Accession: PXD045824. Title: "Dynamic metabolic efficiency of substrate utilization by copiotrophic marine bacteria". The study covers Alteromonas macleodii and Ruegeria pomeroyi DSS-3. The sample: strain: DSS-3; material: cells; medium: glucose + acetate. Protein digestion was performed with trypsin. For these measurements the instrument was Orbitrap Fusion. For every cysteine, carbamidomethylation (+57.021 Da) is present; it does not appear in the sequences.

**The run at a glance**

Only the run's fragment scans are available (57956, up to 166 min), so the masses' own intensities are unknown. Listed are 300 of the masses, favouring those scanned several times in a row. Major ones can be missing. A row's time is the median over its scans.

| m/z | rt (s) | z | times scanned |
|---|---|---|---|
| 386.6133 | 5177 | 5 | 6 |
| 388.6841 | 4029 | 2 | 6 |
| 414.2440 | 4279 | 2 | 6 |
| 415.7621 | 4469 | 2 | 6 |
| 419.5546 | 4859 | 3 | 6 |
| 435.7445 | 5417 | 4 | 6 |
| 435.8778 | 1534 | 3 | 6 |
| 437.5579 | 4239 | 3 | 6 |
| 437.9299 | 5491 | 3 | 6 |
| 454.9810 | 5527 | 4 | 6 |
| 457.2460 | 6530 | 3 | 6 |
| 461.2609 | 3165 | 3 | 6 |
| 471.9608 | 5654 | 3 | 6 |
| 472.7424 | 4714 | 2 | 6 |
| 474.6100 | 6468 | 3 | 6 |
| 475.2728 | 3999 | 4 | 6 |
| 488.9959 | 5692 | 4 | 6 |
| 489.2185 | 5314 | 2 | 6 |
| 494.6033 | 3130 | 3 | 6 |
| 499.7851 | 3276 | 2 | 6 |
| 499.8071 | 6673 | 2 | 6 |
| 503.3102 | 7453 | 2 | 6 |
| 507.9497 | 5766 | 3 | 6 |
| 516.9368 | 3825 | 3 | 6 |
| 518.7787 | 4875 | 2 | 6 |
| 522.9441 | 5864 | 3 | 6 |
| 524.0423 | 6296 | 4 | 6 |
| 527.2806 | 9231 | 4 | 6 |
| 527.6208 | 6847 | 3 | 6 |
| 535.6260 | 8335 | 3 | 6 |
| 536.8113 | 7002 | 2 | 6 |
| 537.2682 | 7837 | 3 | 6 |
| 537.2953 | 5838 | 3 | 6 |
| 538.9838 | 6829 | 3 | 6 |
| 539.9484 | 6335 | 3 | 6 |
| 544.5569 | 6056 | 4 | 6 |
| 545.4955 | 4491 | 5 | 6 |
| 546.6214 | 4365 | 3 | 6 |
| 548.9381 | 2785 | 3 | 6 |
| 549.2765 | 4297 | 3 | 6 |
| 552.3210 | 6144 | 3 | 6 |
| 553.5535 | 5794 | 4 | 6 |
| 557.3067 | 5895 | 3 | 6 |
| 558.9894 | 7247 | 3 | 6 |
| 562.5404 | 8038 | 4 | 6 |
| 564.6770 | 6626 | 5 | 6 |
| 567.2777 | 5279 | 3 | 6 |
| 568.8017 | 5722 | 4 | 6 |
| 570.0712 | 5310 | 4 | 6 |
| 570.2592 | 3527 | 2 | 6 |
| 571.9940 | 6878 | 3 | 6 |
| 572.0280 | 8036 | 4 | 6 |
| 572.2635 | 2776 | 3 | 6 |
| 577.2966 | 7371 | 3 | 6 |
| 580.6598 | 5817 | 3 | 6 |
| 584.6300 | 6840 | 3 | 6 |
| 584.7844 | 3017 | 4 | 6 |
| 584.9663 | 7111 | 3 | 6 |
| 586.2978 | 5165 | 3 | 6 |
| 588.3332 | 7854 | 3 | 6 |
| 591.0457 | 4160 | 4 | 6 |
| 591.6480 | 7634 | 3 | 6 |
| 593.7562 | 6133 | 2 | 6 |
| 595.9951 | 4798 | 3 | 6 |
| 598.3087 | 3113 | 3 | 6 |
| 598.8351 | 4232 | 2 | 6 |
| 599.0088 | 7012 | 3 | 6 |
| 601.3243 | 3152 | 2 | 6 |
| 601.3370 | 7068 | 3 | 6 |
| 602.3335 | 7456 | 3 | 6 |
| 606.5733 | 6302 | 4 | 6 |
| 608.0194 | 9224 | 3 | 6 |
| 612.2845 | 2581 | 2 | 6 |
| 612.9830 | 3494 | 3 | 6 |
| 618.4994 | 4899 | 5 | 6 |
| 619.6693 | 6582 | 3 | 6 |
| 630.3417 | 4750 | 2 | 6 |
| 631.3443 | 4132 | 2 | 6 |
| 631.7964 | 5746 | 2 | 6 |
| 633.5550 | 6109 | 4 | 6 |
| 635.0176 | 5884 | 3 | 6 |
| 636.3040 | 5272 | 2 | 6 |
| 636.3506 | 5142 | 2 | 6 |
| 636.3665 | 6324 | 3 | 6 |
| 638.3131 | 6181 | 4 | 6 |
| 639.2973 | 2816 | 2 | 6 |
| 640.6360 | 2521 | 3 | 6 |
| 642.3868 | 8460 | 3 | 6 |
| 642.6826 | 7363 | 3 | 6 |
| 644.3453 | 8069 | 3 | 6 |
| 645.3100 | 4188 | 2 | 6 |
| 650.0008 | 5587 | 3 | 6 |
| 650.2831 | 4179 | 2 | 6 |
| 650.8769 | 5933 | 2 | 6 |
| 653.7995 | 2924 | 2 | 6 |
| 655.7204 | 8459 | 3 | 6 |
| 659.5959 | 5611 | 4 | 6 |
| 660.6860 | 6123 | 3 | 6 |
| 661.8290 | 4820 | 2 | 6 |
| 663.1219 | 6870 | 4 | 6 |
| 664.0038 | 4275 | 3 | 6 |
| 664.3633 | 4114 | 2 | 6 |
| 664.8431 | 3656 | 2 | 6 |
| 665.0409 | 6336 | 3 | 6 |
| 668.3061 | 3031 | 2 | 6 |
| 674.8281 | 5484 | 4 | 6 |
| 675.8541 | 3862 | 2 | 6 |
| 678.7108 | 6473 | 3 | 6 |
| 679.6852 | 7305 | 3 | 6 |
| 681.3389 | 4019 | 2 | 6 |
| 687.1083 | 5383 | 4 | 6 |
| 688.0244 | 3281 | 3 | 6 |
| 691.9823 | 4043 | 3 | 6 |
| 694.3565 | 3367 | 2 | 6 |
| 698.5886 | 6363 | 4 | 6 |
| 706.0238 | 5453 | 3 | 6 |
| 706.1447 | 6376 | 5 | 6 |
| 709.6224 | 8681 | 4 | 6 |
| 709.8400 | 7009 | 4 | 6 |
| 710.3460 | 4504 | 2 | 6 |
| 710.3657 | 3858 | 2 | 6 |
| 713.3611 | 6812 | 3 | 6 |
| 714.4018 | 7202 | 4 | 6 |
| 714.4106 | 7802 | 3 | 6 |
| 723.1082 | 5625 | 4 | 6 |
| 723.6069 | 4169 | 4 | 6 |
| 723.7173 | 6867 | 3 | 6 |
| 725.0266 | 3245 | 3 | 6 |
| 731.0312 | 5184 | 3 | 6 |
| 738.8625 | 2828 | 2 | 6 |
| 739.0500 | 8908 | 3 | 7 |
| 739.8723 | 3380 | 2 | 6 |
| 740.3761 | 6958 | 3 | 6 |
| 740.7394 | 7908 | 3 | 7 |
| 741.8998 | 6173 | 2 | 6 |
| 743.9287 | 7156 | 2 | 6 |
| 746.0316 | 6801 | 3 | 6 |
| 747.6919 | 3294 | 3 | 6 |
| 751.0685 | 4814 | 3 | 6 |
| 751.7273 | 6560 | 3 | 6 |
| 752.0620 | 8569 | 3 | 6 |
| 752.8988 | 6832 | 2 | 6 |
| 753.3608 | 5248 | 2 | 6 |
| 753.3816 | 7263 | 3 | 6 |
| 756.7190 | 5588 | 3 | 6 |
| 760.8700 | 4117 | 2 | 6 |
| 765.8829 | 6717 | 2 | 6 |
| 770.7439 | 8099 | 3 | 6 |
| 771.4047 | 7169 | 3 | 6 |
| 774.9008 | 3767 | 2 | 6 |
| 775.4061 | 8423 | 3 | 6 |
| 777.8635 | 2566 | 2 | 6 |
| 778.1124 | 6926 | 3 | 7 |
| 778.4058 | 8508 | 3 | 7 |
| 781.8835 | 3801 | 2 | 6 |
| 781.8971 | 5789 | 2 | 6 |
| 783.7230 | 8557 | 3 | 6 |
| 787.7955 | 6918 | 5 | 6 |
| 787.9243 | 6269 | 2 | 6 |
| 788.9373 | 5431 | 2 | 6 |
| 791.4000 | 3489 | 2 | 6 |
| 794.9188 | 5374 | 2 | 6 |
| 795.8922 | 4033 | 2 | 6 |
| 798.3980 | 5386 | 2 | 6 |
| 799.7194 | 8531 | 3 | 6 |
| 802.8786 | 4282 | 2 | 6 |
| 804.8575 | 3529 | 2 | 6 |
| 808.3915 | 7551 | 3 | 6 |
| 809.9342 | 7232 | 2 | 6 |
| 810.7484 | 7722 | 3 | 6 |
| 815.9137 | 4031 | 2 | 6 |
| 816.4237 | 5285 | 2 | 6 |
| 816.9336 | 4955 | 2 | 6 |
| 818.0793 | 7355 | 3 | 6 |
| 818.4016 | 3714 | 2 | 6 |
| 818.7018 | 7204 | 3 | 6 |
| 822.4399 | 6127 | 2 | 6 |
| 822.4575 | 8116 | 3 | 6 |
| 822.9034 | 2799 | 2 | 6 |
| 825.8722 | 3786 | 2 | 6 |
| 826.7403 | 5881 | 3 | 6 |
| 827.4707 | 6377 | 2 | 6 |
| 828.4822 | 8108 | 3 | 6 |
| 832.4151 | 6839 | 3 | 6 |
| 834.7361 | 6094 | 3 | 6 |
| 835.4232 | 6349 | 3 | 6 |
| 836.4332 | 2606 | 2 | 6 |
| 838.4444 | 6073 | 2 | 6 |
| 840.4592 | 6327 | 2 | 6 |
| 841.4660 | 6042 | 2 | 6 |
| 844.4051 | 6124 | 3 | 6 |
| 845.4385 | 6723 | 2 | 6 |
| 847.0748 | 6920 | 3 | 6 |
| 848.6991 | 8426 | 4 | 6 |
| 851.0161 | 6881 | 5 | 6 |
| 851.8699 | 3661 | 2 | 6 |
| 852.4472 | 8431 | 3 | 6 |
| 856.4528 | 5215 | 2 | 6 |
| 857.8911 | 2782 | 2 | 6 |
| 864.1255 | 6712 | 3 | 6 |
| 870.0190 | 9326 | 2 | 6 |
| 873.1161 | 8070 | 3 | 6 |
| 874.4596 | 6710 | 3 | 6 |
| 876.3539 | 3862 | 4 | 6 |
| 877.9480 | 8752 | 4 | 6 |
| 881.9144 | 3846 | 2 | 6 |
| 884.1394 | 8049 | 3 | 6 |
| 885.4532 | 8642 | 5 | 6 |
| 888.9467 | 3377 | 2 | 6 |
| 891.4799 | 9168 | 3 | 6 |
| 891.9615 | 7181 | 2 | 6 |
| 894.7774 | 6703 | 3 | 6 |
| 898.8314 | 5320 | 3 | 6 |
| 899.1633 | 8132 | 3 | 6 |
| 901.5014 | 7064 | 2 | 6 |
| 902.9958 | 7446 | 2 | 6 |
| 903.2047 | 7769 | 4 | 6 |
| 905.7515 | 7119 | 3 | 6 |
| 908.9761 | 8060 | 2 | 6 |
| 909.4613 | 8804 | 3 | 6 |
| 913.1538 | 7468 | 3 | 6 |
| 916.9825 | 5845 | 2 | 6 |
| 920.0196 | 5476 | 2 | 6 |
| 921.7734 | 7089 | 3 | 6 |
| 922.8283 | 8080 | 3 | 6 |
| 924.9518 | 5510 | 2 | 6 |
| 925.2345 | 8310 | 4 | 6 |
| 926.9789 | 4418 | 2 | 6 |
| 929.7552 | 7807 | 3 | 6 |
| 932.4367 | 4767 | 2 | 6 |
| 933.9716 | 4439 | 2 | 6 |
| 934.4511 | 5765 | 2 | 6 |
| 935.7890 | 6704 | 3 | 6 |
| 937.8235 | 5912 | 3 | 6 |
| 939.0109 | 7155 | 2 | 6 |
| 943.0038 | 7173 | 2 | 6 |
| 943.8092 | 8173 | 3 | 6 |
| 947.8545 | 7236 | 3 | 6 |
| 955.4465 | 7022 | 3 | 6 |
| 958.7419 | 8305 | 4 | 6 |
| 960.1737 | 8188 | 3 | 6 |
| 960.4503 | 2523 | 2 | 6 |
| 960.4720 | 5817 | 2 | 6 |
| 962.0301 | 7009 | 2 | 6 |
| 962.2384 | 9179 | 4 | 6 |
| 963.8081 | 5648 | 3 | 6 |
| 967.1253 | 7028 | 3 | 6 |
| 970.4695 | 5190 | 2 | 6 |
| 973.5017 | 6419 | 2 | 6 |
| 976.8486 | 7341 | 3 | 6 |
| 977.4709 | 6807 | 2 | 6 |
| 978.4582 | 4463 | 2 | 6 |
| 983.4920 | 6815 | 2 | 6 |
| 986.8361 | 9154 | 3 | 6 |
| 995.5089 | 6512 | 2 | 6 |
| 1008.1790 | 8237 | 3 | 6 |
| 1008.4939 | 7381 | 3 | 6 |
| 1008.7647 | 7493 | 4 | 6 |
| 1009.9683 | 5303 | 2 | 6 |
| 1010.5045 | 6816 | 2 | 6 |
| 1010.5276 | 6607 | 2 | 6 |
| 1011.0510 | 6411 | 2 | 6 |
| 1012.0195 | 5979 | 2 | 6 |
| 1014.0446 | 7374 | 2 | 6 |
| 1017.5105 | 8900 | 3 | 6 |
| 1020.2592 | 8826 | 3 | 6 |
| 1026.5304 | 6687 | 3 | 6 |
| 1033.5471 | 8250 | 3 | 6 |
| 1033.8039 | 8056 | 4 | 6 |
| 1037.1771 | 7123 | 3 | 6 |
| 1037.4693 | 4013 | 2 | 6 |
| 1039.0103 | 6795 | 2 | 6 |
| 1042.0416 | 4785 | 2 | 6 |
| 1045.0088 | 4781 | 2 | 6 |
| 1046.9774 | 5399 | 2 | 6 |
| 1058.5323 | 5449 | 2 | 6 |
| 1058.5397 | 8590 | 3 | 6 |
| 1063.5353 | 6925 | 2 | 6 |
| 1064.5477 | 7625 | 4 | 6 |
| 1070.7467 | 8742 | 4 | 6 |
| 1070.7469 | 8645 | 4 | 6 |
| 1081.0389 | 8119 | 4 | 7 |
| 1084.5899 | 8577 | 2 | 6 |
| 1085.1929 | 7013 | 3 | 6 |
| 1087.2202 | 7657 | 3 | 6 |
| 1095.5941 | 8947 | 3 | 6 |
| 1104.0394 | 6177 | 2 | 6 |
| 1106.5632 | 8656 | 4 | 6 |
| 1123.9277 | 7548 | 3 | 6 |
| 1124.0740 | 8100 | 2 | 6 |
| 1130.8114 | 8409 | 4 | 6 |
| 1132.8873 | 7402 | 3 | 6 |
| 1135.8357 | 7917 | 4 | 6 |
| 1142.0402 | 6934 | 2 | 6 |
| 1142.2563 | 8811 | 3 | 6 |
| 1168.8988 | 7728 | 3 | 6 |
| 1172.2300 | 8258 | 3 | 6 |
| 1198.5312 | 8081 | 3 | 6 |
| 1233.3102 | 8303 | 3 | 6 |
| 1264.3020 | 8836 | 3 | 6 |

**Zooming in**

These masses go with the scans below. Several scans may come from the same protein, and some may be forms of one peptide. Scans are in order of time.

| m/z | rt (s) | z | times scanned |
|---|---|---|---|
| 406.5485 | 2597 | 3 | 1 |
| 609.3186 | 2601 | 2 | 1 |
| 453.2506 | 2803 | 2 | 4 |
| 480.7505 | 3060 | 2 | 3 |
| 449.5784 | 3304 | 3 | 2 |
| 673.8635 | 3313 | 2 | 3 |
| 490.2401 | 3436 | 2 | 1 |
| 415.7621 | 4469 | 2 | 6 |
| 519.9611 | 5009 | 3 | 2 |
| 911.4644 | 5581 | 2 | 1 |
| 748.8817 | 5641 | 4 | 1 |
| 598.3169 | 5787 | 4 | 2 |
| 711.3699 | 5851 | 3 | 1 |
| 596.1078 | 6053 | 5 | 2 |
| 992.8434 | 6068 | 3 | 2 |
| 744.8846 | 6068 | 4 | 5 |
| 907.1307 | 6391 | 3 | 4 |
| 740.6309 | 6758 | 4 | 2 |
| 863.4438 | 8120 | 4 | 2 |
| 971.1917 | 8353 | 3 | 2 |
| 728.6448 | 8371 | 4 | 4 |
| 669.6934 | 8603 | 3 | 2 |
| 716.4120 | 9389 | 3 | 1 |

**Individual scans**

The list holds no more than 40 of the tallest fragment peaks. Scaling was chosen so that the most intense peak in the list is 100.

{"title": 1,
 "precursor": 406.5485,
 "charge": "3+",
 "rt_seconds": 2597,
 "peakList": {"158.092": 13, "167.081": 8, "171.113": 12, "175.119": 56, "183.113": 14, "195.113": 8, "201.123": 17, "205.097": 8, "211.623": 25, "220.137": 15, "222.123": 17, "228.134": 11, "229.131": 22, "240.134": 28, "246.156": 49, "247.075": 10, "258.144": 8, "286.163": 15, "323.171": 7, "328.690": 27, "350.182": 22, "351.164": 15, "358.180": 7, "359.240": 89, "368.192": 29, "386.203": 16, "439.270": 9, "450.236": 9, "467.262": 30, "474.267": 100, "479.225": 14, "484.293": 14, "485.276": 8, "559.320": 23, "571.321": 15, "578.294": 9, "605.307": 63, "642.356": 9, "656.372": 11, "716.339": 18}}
Annotated peaks:
175.119	y1
246.156	y2
359.240	y3
474.267	y4
605.307	y5
258.144	b2
386.203	b3
485.276	b4
158.092	y1-NH3
229.131	y2-NH3
716.339	y6-NH3
358.180	y6-H2O++
240.134	b2-H2O
368.192	b3-H2O
467.262	b4-H2O
228.134	int. QV
247.075	int. MD
Best hit: EKQVQMDIAR
Confidence: 99%
Protein: Elongation factor Ts (tsf, Q5LRZ5)

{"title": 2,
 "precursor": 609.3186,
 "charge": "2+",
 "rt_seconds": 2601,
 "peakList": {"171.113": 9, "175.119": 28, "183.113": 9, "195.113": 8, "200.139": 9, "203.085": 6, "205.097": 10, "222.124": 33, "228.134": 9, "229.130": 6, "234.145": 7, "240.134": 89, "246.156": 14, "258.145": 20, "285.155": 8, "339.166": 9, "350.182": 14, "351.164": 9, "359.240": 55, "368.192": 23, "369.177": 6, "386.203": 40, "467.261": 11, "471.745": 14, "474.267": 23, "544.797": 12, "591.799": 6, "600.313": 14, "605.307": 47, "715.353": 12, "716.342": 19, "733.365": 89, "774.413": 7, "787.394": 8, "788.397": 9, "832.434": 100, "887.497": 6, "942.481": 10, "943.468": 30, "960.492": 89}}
Same neutral mass as scan 1, at another charge and at about the same time. The peaks in common include that scan's b2, b3, y1, y2, y3, y4 and y5.
Annotated peaks:
175.119	y1
246.156	y2
359.240	y3
474.267	y4
605.307	y5
733.365	y6
832.434	y7
960.492	y8
544.797	y9++
258.145	b2
386.203	b3
229.130	y2-NH3
715.353	y6-H2O
716.342	y6-NH3
942.481	y8-H2O
943.468	y8-NH3
471.745	y8-H2O++
240.134	b2-H2O
368.192	b3-H2O
369.177	b3-NH3
467.261	b4-H2O
600.313	precursor-H2O++
200.139	int. QV-CO
228.134	int. QV
Best hit: EKQVQMDIAR
Confidence: 99%
Protein: Elongation factor Ts (tsf, Q5LRZ5)

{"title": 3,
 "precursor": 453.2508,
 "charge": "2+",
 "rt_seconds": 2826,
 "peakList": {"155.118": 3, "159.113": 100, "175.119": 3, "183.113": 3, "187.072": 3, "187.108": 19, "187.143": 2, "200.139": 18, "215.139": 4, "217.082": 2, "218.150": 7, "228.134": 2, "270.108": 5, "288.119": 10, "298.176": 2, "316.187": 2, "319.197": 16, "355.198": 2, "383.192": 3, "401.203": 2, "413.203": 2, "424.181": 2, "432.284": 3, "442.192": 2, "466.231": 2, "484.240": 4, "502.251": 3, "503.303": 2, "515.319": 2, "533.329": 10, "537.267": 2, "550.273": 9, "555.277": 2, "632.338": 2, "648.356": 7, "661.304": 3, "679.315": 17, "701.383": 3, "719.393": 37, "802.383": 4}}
Annotated peaks:
218.150	y2
319.197	y3
432.284	y4
533.329	y5
648.356	y6
719.393	y7
187.108	b2
200.139	y2-H2O
515.319	y5-H2O
701.383	y7-H2O
159.113	a2
187.072	int. AD
187.143	int. TL-CO
215.139	int. TL
217.082	int. DT
270.108	int. ADT-H2O
288.119	int. ADT
298.176	int. TLT-H2O
316.187	int. TLT
401.203	int. ADTL
Best hit: SVADTLTAK
Confidence: 99%
Protein: Elongation factor Ts (tsf, Q5LRZ5)

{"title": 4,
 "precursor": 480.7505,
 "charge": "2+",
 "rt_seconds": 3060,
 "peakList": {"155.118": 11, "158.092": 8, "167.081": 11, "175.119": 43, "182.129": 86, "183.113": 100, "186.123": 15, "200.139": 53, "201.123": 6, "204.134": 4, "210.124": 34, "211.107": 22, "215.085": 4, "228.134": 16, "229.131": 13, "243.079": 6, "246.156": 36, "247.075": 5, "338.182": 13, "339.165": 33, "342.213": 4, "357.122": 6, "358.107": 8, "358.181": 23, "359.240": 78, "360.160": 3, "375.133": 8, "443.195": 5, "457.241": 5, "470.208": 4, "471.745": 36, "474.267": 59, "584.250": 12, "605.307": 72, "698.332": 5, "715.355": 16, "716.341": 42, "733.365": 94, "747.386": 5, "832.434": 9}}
Compared with scan 2, this peptide measures about 257.14 Da lighter. Shared peaks include scan 2's y1, y2, y3, y4, y5, y6 and y7.
Annotated peaks:
175.119	y1
246.156	y2
359.240	y3
474.267	y4
605.307	y5
733.365	y6
832.434	y7
228.134	b2
158.092	y1-NH3
229.131	y2-NH3
342.213	y3-NH3
457.241	y4-NH3
716.341	y6-NH3
358.181	y6-H2O++
210.124	b2-H2O
211.107	b2-NH3
338.182	b3-H2O
339.165	b3-NH3
470.208	b4-NH3
584.250	b5-H2O
200.139	a2
471.745	precursor-H2O++
247.075	int. MD
360.160	int. MDI
375.133	int. QMD
Best hit: QVQMDIAR
Confidence: 99%
Protein: Elongation factor Ts (tsf, Q5LRZ5)

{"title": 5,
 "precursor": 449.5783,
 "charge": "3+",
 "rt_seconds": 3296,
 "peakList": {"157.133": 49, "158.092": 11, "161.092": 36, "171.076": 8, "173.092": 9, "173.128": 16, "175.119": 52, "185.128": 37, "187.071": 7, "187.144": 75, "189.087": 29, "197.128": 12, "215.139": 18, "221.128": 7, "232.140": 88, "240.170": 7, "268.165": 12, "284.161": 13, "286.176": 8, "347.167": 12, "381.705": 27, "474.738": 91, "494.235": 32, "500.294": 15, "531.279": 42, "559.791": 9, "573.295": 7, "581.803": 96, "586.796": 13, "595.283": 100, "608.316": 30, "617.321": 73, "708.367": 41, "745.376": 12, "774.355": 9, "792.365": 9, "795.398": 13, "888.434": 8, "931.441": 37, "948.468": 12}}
Annotated peaks:
175.119	y1
381.705	y6++
948.468	y8
474.738	y8++
531.279	y9++
581.803	y10++
617.321	y11++
185.128	b2
286.176	b3
158.092	y1-NH3
500.294	y4-NH3
745.376	y6-NH3
931.441	y8-NH3
573.295	y10-NH3++
608.316	y11-H2O++
268.165	b3-H2O
157.133	a2
173.092	int. AT
187.071	int. GE
187.144	int. TI-CO
197.128	int. TI-H2O
215.139	int. TI
Best hit: IATIGENMSVRR
Confidence: 99%
Protein: Elongation factor Ts (tsf, Q5LRZ5)

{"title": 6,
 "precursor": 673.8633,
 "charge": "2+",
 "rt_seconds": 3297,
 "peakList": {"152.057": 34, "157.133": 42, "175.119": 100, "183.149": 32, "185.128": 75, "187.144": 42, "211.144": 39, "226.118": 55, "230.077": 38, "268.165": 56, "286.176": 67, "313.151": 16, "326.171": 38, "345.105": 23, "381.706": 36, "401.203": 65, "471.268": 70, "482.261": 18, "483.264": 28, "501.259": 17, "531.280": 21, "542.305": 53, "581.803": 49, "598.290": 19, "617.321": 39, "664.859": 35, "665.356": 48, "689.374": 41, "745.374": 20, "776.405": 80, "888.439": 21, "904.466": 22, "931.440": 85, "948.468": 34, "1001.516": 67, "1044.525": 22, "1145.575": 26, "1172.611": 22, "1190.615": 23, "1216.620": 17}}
Same neutral mass as scan 5, at another charge and at about the same time. Recurring here: scan 5's b2, b3, y1, y6++, y8, y9++, y10++ and y11++.
Annotated peaks:
175.119	y1
381.706	y6++
948.468	y8
531.280	y9++
581.803	y10++
617.321	y11++
185.128	b2
286.176	b3
1172.611	b11
745.374	y6-NH3
931.440	y8-NH3
1044.525	y9-NH3
1145.575	y10-NH3
1216.620	y11-NH3
268.165	b3-H2O
157.133	a2
664.859	precursor-H2O++
665.356	precursor-NH3++
401.203	int. TIGE
Best hit: IATIGENMSVRR
Confidence: 99%
Protein: Elongation factor Ts (tsf, Q5LRZ5)
Looks chimeric with: NDDPQSFAPAGAR (2+), giving b2 230.077, b3 345.105, y5 471.268, y6 542.305, y7 689.374, y8 776.405, y9 904.466, y10 1001.516

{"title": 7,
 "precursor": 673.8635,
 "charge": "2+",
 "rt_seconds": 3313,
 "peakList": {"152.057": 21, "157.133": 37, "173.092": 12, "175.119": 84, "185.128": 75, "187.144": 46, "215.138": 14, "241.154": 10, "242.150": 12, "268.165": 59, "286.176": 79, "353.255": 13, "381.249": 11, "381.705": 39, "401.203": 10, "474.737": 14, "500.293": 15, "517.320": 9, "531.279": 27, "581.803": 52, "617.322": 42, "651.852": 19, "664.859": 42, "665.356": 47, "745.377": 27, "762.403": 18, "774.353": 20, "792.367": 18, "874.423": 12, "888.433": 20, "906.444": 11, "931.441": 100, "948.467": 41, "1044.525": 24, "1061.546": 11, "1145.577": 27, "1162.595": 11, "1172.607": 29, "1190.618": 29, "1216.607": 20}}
Same precursor as scan 6 and at about the same time. The peaks in common include scan 6's b3, b11, y1, y6++, y8, y9++, y10++ and y11++.
Annotated peaks:
175.119	y1
517.320	y4
762.403	y6
381.705	y6++
948.467	y8
474.737	y8++
1061.546	y9
531.279	y9++
1162.595	y10
581.803	y10++
617.322	y11++
185.128	b2
286.176	b3
1172.607	b11
500.293	y4-NH3
745.377	y6-NH3
874.423	y7-NH3
931.441	y8-NH3
1044.525	y9-NH3
1145.577	y10-NH3
1216.607	y11-NH3
268.165	b3-H2O
381.249	b4-H2O
157.133	a2
664.859	precursor-H2O++
665.356	precursor-NH3++
173.092	int. AT
187.144	int. TI-CO
215.138	int. TI
401.203	int. TIGE
Best hit: IATIGENMSVRR
Confidence: 99%
Protein: Elongation factor Ts (tsf, Q5LRZ5)

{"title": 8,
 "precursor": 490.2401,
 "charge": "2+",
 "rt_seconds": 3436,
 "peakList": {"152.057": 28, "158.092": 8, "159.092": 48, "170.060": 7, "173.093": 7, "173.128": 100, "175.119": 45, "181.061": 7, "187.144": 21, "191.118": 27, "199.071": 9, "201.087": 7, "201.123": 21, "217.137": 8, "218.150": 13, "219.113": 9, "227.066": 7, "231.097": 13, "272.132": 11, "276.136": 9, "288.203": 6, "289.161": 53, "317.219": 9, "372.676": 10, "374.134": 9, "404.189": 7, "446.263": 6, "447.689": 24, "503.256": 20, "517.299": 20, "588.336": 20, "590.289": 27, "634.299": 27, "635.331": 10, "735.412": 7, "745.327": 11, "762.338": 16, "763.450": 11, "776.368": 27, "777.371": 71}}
Annotated peaks:
218.150	y2
317.219	y3
446.263	y4
517.299	y5
588.336	y6
735.412	y7
762.338	b7
201.123	y2-NH3
227.066	b2-H2O
374.134	b3-H2O
Best hit: EDFAAEVAK
Confidence: 99%
Protein: Elongation factor Ts (tsf, Q5LRZ5)

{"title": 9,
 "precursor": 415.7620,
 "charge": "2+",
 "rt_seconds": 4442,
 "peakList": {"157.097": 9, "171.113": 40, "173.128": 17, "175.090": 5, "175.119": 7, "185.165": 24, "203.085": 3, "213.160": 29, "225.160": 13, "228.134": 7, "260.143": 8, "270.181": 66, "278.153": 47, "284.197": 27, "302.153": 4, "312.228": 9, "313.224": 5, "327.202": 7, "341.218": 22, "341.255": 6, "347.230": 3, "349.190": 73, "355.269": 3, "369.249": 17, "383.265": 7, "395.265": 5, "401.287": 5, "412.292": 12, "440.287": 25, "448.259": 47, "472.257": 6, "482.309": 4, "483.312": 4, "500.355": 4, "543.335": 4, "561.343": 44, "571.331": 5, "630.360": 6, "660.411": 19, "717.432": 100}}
Annotated peaks:
278.153	y2
349.190	y3
448.259	y4
561.343	y5
660.411	y6
717.432	y7
171.113	b2
270.181	b3
383.265	b4
260.143	y2-H2O
355.269	a4
157.097	int. GV
175.090	int. AM-CO
185.165	int. VL-CO
203.085	int. AM
213.160	int. VL
284.197	int. LVA
302.153	int. VAM
312.228	int. VLV
369.249	int. GVLV
Best hit: IGVLVAMK
Confidence: 99%
Protein: Elongation factor Ts (tsf, Q5LRZ5)

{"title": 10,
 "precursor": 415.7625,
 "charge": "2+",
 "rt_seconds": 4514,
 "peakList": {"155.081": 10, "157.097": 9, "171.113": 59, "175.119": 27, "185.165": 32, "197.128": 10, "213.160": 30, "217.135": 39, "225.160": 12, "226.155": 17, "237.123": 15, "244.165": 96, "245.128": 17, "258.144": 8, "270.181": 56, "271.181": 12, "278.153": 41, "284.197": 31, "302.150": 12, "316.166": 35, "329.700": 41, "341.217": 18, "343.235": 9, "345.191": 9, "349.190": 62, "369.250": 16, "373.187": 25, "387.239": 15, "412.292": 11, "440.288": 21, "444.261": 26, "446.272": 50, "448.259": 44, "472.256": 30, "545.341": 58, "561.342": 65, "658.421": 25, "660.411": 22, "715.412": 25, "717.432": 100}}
The same precursor as scan 9. The peaks in common include scan 9's b2, b3, y2, y3, y4, y5, y6 and y7.
Annotated peaks:
278.153	y2
349.190	y3
448.259	y4
561.342	y5
660.411	y6
717.432	y7
171.113	b2
270.181	b3
284.197	int. LVA
369.250	int. GVLV
Best hit: IGVLVAMK
Confidence: 99%
Protein: Elongation factor Ts (tsf, Q5LRZ5)

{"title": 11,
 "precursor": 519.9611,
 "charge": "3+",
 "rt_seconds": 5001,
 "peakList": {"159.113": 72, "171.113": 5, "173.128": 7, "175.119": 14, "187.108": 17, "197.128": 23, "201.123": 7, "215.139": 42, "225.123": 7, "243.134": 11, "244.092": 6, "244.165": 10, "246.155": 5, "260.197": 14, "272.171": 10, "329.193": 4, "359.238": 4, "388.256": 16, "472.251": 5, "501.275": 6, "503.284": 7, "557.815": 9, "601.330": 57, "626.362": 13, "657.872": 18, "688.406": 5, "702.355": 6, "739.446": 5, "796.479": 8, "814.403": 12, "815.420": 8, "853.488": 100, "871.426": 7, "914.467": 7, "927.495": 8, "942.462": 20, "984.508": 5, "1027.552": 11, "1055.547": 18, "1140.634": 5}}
Annotated peaks:
260.197	y2
388.256	y4
503.284	y5
501.275	y9++
557.815	y10++
601.330	y11++
657.872	y12++
243.134	b2
984.508	y9-NH3
225.123	b2-H2O
215.139	a2
244.092	int. DGA
472.251	int. SLRD
Best hit: ELISLRDQVDGAIK via the M+1 peak
Confidence: 90%
Protein: DNA-binding protein, H-NS family (SPO0367, Q5LXF9)

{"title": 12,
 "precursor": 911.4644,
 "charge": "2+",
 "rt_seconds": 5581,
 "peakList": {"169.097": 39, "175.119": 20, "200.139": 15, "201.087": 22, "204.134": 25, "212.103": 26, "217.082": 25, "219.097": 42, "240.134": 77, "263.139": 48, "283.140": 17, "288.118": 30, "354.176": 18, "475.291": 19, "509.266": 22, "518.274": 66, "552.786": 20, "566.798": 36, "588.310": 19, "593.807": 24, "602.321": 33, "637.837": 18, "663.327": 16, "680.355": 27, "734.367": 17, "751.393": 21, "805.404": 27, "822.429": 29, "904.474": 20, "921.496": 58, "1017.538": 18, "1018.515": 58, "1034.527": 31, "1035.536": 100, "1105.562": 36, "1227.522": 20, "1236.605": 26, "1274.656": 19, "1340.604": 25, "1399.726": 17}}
Annotated peaks:
219.097	y2
680.355	b6
751.393	b7
822.429	b8
921.496	b9
1035.536	b10
518.274	b10++
566.798	b11++
602.321	b12++
1274.656	b13
637.837	b13++
201.087	y2-H2O
663.327	b6-NH3
734.367	b7-NH3
805.404	b8-NH3
904.474	b9-NH3
1017.538	b10-H2O
1018.515	b10-NH3
509.266	b10-H2O++
593.807	b12-NH3++
200.139	a2
169.097	int. PA
212.103	int. NP
217.082	int. SE
240.134	int. PAA
283.140	int. NPA
288.118	int. SEA
354.176	int. NPAA
Best hit: QVAMHIAAVNPAALSEAE
Confidence: 99%
Protein: Elongation factor Ts (tsf, Q5LRZ5)

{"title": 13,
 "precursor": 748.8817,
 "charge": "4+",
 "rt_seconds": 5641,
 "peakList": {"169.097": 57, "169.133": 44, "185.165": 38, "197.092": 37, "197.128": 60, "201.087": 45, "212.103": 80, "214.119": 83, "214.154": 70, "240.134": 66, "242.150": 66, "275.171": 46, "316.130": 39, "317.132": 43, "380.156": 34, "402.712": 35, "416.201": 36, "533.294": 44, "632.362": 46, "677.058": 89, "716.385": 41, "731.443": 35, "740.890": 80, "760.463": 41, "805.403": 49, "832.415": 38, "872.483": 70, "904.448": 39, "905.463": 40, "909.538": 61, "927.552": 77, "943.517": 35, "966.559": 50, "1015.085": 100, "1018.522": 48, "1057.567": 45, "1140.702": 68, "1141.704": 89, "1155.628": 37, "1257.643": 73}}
Annotated peaks:
533.294	y4
632.362	y5
731.443	y6
927.552	y8
909.538	y8-H2O
805.403	b8-NH3
402.712	b8-H2O++
1018.522	b10-NH3
1257.643	b13-NH3
240.134	int. PAA
242.150	int. AAV
Best hit: QVAMHIAAVNPAALSEAEM(+15.99)DPVVVEKEK
Confidence: 60%
Protein: Elongation factor Ts (tsf, Q5LRZ5), if the peptide is right

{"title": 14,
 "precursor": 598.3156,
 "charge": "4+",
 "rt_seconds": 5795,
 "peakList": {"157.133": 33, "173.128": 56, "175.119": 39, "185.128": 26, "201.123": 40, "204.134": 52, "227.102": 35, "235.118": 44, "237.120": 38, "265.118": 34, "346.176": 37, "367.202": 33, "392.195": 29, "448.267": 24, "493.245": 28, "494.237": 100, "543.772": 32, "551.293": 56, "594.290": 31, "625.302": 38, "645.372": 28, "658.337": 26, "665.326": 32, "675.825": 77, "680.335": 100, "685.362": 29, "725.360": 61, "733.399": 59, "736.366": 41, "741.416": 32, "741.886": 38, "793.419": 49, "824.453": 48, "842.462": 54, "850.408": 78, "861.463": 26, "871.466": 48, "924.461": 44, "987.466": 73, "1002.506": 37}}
Annotated peaks:
204.134	y2
392.195	y4
493.245	y5
594.290	y6
665.326	y7
736.366	y8
850.408	y9
987.466	y10
494.237	y10++
543.772	y11++
625.302	y12++
675.825	y13++
725.360	y14++
185.128	b2
741.416	b7
842.462	b8
824.453	b8-H2O
157.133	a2
173.128	int. TV-CO
201.123	int. TV
265.118	int. TY
Best hit: LAKLEGETVVTYVHNAATTGMGK
Confidence: 99%
Protein: Elongation factor Ts (tsf, Q5LRZ5)

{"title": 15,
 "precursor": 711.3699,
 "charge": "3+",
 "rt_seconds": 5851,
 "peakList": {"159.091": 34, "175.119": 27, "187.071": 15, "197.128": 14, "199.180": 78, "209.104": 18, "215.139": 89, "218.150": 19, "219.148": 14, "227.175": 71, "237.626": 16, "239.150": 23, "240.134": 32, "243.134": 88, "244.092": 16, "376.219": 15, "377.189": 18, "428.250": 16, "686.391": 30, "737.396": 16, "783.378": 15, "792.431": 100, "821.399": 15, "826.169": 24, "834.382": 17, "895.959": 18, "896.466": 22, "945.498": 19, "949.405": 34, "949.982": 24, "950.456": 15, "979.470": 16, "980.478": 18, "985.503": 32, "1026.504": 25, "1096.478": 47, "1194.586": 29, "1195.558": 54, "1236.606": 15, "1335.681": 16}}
Annotated peaks:
218.150	y2
979.470	y9
1236.606	y11
1335.681	y12
895.959	y17++
945.498	y18++
243.134	b2
428.250	y4-H2O
215.139	a2
244.092	int. GEG
896.466	y17++ 13C
980.478	y9 13C
Best hit: LEVGEGIVVEKEDFAAEVAK
Confidence: 90%
Protein: Elongation factor Ts (tsf, Q5LRZ5)

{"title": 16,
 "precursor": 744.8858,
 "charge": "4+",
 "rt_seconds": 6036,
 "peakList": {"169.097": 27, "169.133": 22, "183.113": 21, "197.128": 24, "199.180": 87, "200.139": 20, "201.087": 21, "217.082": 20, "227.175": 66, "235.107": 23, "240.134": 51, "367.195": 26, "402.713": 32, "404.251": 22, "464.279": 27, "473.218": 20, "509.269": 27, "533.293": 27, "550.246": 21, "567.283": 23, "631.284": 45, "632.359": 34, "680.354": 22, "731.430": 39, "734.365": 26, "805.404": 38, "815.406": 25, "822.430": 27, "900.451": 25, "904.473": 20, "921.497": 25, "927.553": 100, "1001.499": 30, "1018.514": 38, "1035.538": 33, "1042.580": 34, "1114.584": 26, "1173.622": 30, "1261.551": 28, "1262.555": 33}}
Relative to scan 12, this peptide measures about 1154.60 Da heavier. Recurring here: scan 12's b6, b8, b9 and b10.
Annotated peaks:
404.251	y3
533.293	y4
632.359	y5
731.430	y6
927.553	y8
464.279	y8++
1042.580	y9
1173.622	y10
680.354	b6
822.430	b8
921.497	b9
1035.538	b10
550.246	b5-NH3
734.365	b7-NH3
367.195	b7-H2O++
805.404	b8-NH3
402.713	b8-H2O++
904.473	b9-NH3
1018.514	b10-NH3
509.269	b10-H2O++
1114.584	b11-H2O
200.139	a2
169.097	int. PA
169.133	int. PV-CO
197.128	int. PV
201.087	int. EA
217.082	int. SE
240.134	int. PAA
Best hit: QVAMHIAAVNPAALSEAEMDPVVVEKEK
Confidence: 90%
Protein: Elongation factor Ts (tsf, Q5LRZ5)

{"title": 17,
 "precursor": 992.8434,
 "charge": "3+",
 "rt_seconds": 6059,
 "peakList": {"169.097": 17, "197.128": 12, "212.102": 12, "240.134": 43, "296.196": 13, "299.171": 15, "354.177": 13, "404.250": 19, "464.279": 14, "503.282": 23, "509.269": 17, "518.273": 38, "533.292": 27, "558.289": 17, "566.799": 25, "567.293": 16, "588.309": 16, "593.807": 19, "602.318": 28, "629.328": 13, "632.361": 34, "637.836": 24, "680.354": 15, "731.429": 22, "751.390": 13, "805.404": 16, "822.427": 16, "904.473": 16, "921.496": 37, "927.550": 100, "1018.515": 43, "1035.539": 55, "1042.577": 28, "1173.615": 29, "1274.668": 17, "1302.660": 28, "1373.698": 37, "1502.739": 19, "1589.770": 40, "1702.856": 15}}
Same neutral mass as scan 16, in a different charge state and at about the same time. The peaks in common include that scan's y3, y4, y5, y6, y8, y8++, y9 and y10.
Annotated peaks:
404.250	y3
533.292	y4
632.361	y5
731.429	y6
927.550	y8
464.279	y8++
1042.577	y9
1173.615	y10
1302.660	y11
1373.698	y12
1502.739	y13
1589.770	y14
1702.856	y15
299.171	b3
680.354	b6
751.390	b7
822.427	b8
921.496	b9
1035.539	b10
518.273	b10++
566.799	b11++
602.318	b12++
1274.668	b13
637.836	b13++
805.404	b8-NH3
904.473	b9-NH3
1018.515	b10-NH3
509.269	b10-H2O++
558.289	b11-NH3++
593.807	b12-NH3++
629.328	b13-NH3++
169.097	int. PA
197.128	int. PV
212.102	int. NP
240.134	int. PAA
296.196	int. PVV
354.177	int. NPAA
Best hit: QVAMHIAAVNPAALSEAEMDPVVVEKEK
Confidence: 99%
Protein: Elongation factor Ts (tsf, Q5LRZ5)

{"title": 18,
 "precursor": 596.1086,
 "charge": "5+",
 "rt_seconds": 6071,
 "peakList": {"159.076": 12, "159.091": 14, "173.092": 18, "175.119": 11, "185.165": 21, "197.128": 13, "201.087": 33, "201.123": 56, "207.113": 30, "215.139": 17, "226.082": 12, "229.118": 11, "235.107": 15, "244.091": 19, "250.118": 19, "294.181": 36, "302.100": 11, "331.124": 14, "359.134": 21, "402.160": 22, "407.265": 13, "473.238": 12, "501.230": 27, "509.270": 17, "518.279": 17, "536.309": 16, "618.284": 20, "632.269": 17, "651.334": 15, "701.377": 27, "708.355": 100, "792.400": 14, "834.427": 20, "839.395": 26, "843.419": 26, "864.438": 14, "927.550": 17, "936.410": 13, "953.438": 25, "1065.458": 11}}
Annotated peaks:
927.550	y8
518.279	b10++
843.419	y15-NH3++
509.270	b10-H2O++
Best hit: QVAMHIAAVNPAALSEAEMDPVVVEKEK
Confidence: 60%
Protein: Elongation factor Ts (tsf, Q5LRZ5), if the peptide is right
Looks chimeric with: ASQDVMAENMGDELFK (3+), giving b2 159.076, y2 294.181, b4 402.160, y3 407.265, b5 501.230, y4 536.309, b6 632.269, y5 651.334, y6 708.355, y7 839.395, y8 953.438

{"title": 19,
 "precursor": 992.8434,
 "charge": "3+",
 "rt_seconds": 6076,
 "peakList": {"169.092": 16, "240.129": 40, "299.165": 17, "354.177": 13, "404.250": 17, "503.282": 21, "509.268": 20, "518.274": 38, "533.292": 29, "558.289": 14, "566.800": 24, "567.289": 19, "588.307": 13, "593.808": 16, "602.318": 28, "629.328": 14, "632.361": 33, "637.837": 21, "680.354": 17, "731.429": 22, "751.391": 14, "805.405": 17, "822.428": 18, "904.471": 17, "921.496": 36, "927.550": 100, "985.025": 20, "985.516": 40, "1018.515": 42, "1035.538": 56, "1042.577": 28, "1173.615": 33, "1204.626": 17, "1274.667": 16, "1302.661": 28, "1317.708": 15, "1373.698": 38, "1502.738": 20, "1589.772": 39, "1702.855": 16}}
Same precursor as scan 17 and at about the same time. The peaks in common include scan 17's y8, y9, y10, y11, y12, y13, y14 and y15.
Annotated peaks:
404.250	y3
533.292	y4
632.361	y5
731.429	y6
927.550	y8
1042.577	y9
1173.615	y10
1302.661	y11
1373.698	y12
1502.738	y13
1589.772	y14
1702.855	y15
680.354	b6
751.391	b7
822.428	b8
921.496	b9
1035.538	b10
518.274	b10++
566.800	b11++
602.318	b12++
1274.667	b13
637.837	b13++
805.405	b8-NH3
904.471	b9-NH3
1018.515	b10-NH3
509.268	b10-H2O++
558.289	b11-NH3++
593.808	b12-NH3++
629.328	b13-NH3++
354.177	int. NPAA
Best hit: QVAMHIAAVNPAALSEAEMDPVVVEKEK
Confidence: 99%
Protein: Elongation factor Ts (tsf, Q5LRZ5)

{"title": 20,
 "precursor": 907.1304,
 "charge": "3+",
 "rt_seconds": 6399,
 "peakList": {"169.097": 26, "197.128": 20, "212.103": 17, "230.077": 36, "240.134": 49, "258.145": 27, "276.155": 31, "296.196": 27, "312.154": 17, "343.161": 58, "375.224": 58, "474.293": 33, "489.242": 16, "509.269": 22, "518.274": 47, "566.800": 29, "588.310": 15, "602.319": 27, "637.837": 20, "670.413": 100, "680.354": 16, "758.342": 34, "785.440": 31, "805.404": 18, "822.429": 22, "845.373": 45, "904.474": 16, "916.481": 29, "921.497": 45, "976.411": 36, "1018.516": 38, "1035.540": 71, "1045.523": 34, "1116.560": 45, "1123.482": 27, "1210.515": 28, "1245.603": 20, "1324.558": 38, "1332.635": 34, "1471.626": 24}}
Against scan 17, this peptide measures about 257.14 Da lighter. Recurring here: scan 17's b6, b8, b9, b10, b10++, b11++, b12++ and b13++. Moved by the same mass: that scan's y4 to 276.155 (y2 here), y5 to 375.224 (y3 here), y6 to 474.293 (y4 here), y8 to 670.413 (y6 here), y9 to 785.440 (y7 here).
Annotated peaks:
276.155	y2
375.224	y3
474.293	y4
670.413	y6
785.440	y7
916.481	y8
1045.523	y9
1116.560	y10
1245.603	y11
1332.635	y12
680.354	b6
822.429	b8
921.497	b9
1035.540	b10
518.274	b10++
566.800	b11++
602.319	b12++
637.837	b13++
258.145	y2-H2O
805.404	b8-NH3
904.474	b9-NH3
1018.516	b10-NH3
509.269	b10-H2O++
169.097	int. PA
197.128	int. PV
212.103	int. NP
240.134	int. PAA
296.196	int. PVV
312.154	int. DPV
Best hit: QVAMHIAAVNPAALSEAEMDPVVVEK
Confidence: 99%
Protein: Elongation factor Ts (tsf, Q5LRZ5)

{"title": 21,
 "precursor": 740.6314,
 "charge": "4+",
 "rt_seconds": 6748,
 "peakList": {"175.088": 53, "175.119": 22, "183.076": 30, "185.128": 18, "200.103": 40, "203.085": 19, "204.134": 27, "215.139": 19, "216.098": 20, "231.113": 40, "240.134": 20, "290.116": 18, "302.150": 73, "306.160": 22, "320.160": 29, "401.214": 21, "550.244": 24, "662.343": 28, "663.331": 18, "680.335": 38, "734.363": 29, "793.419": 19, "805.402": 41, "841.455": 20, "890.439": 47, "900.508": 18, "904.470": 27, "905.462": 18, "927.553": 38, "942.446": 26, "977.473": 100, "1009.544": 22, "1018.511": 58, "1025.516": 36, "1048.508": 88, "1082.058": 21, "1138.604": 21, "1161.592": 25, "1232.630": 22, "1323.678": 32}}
Against scan 17, the neutral mass is about 17.01 Da lighter. Recurring here: scan 17's y8. Shifted by that mass: that scan's b6 to 663.331, b7 to 734.363, b8 to 805.402, b9 to 904.470, b10 to 1018.511.
Annotated peaks:
927.553	y8
550.244	b5
663.331	b6
734.363	b7
805.402	b8
904.470	b9
1018.511	b10
Best hit: (-17.03)-QVAMHIAAVNPAALSEAEMDPVVVEKEK
Confidence: 90%
Protein: Elongation factor Ts (tsf, Q5LRZ5)

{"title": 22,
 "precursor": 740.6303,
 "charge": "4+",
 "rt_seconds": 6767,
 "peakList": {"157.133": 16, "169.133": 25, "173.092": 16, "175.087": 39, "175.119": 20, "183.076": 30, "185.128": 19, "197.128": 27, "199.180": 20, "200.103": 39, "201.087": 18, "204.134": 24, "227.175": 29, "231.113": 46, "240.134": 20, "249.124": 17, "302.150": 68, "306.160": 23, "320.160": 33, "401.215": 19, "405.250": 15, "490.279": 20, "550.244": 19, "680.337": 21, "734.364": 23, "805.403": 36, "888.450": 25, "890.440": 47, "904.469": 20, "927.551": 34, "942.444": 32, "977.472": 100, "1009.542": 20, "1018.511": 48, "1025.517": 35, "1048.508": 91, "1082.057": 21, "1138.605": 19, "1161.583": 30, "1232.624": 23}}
The same precursor as scan 21 and at about the same time. The peaks in common include scan 21's b5, b7, b8, b9, b10 and y8.
Annotated peaks:
927.551	y8
550.244	b5
734.364	b7
805.403	b8
904.469	b9
1018.511	b10
Best hit: (-17.03)-QVAMHIAAVNPAALSEAEMDPVVVEKEK
Confidence: 60%
Protein: Elongation factor Ts (tsf, Q5LRZ5), if the peptide is right

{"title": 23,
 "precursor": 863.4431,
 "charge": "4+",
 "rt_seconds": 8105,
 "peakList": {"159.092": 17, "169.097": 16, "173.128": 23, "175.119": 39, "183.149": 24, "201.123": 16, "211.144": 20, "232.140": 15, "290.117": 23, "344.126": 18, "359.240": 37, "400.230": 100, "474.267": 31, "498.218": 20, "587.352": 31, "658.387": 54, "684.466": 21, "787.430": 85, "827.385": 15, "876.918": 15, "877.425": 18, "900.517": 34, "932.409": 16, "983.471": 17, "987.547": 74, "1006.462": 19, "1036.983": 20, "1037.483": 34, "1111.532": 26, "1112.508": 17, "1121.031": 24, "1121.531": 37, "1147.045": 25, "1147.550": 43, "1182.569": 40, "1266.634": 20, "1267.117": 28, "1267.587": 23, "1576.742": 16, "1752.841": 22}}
Annotated peaks: no assignments
Best hit: no confident match
A peptide near this m/z would explain some peaks: TGMLDADGNVRDLSAHVPDLSGAAVSIEALDALR (4+), giving y1 175.119, b3 290.117, y3 359.240, y4 474.267, y5 587.352, y6 658.387, y7 787.430, y8 900.517, y9 987.547, b17 1752.841

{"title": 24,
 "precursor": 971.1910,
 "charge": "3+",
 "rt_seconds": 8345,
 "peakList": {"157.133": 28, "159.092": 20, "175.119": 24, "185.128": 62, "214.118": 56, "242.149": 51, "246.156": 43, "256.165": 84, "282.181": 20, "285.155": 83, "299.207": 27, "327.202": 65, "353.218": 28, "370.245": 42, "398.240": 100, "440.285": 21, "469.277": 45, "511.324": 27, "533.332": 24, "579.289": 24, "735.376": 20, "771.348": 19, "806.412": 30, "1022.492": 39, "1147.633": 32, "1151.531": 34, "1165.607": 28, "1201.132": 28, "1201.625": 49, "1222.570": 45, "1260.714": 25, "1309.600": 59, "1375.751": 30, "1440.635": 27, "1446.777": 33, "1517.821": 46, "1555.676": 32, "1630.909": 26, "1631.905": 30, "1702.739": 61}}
Annotated peaks:
533.332	y5
1147.633	y12
1260.714	y13
1375.751	y14
1446.777	y15
1517.821	y16
1630.909	y17
1165.607	y24++
1201.132	y25++
185.128	b2
256.165	b3
327.202	b4
398.240	b5
511.324	b6
157.133	a2
299.207	a4
370.245	a5
214.118	int. AAA
285.155	int. AAAA
1201.625	y25++ 13C
1631.905	y17 13C
Best hit: IAAAALAADDVDALLAADLGGKSVADTLTAK
Confidence: 90%
Protein: Elongation factor Ts (tsf, Q5LRZ5)

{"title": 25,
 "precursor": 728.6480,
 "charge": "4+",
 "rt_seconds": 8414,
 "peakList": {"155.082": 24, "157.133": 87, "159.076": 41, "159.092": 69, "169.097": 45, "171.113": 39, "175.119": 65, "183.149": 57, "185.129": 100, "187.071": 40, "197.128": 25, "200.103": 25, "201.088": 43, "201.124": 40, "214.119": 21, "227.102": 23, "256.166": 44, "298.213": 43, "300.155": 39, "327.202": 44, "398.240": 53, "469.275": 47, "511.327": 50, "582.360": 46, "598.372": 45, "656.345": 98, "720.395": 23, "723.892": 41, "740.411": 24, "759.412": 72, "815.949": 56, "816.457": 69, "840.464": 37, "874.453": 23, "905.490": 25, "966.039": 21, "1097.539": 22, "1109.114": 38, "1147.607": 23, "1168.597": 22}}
Same neutral mass as scan 24, at another charge. Recurring here: that scan's b2, b3, b4, b5 and b6.
Annotated peaks:
905.490	y9
723.892	y15++
759.412	y16++
815.949	y17++
185.129	b2
256.166	b3
327.202	b4
398.240	b5
511.327	b6
582.360	b7
1097.539	b12
1168.597	b13
201.124	y2-NH3
157.133	a2
159.076	int. AD-CO
171.113	int. LG
187.071	int. AD
214.119	int. AAA
298.213	int. ALL
300.155	int. DAL
816.457	y17++ 13C
Best hit: IAAAALAADDVDALLAADLGGKSVADTLTAK
Confidence: 90%
Protein: Elongation factor Ts (tsf, Q5LRZ5)

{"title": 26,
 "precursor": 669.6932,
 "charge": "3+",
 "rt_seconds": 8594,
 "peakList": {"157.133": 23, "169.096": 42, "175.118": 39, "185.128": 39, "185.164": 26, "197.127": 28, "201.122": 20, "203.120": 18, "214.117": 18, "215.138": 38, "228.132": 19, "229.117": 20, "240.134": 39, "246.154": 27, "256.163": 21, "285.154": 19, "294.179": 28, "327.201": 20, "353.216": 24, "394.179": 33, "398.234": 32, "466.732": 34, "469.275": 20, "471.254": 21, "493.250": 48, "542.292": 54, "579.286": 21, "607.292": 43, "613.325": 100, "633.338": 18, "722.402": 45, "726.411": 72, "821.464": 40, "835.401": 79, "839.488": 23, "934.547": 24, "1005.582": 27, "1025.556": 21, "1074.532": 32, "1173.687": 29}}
Annotated peaks:
471.254	y5
542.292	y6
613.325	y7
726.411	y8
839.488	y9
1025.556	y11
185.128	b2
256.163	b3
327.201	b4
398.234	b5
157.133	a2
214.117	int. AAA
228.132	int. LGG
285.154	int. AAAA
Best hit: IAAAALAADDVDALLAAD(-18.01)LGGK
Confidence: 35%
Protein: Elongation factor Ts (tsf, Q5LRZ5), if the peptide is right

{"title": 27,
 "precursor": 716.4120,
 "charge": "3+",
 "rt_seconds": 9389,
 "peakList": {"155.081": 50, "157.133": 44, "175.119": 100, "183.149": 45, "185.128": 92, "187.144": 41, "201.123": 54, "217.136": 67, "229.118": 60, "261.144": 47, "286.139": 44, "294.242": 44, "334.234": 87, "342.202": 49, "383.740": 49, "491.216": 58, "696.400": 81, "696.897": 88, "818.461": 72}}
Annotated peaks: no assignments
Best hit: no reliable match

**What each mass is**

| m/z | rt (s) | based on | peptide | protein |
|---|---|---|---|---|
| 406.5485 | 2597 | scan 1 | EKQVQMDIAR | tsf |
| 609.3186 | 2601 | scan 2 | EKQVQMDIAR | tsf |
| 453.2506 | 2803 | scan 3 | SVADTLTAK | tsf |
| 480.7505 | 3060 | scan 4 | QVQMDIAR | tsf |
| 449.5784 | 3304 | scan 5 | IATIGENMSVRR | tsf |
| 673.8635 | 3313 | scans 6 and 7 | IATIGENMSVRR | tsf |
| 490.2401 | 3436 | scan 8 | EDFAAEVAK | tsf |
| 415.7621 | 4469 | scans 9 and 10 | IGVLVAMK | tsf |
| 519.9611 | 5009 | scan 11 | ELISLRDQVDGAIK via the M+1 peak | DNA-binding protein, H-NS family (Q5LXF9) |
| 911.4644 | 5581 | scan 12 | QVAMHIAAVNPAALSEAE | tsf |
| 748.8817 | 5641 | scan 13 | QVAMHIAAVNPAALSEAEM(+15.99)DPVVVEKEK (uncertain) | tsf, if the peptide is right |
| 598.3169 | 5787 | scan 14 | LAKLEGETVVTYVHNAATTGMGK | tsf |
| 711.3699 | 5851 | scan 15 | LEVGEGIVVEKEDFAAEVAK | tsf |
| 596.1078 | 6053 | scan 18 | QVAMHIAAVNPAALSEAEMDPVVVEKEK (uncertain) | tsf, if the peptide is right |
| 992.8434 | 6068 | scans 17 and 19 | QVAMHIAAVNPAALSEAEMDPVVVEKEK | tsf |
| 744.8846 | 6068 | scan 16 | QVAMHIAAVNPAALSEAEMDPVVVEKEK | tsf |
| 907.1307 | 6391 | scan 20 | QVAMHIAAVNPAALSEAEMDPVVVEK | tsf |
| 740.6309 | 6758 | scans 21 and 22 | (-17.03)-QVAMHIAAVNPAALSEAEMDPVVVEKEK | tsf |
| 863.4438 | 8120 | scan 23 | unassigned | - |
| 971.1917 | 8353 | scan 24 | IAAAALAADDVDALLAADLGGKSVADTLTAK | tsf |
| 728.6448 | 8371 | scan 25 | IAAAALAADDVDALLAADLGGKSVADTLTAK | tsf |
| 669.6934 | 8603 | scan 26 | IAAAALAADDVDALLAAD(-18.01)LGGK (only a guess) | tsf, if the peptide is right |
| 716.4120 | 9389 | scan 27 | unassigned | - |

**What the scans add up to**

- Scans 1, 2, 3, 4, 5, 6, 7, 8, 9, 10, 12, 14, 15, 16, 17, 19, 20, 21, 24 and 25: 12 peptides of Elongation factor Ts (tsf, Q5LRZ5). These scans cover residues 95-168, 177-212 and 268-287 of its 291 residues. Scans 13, 18, 22 and 26 may belong here too.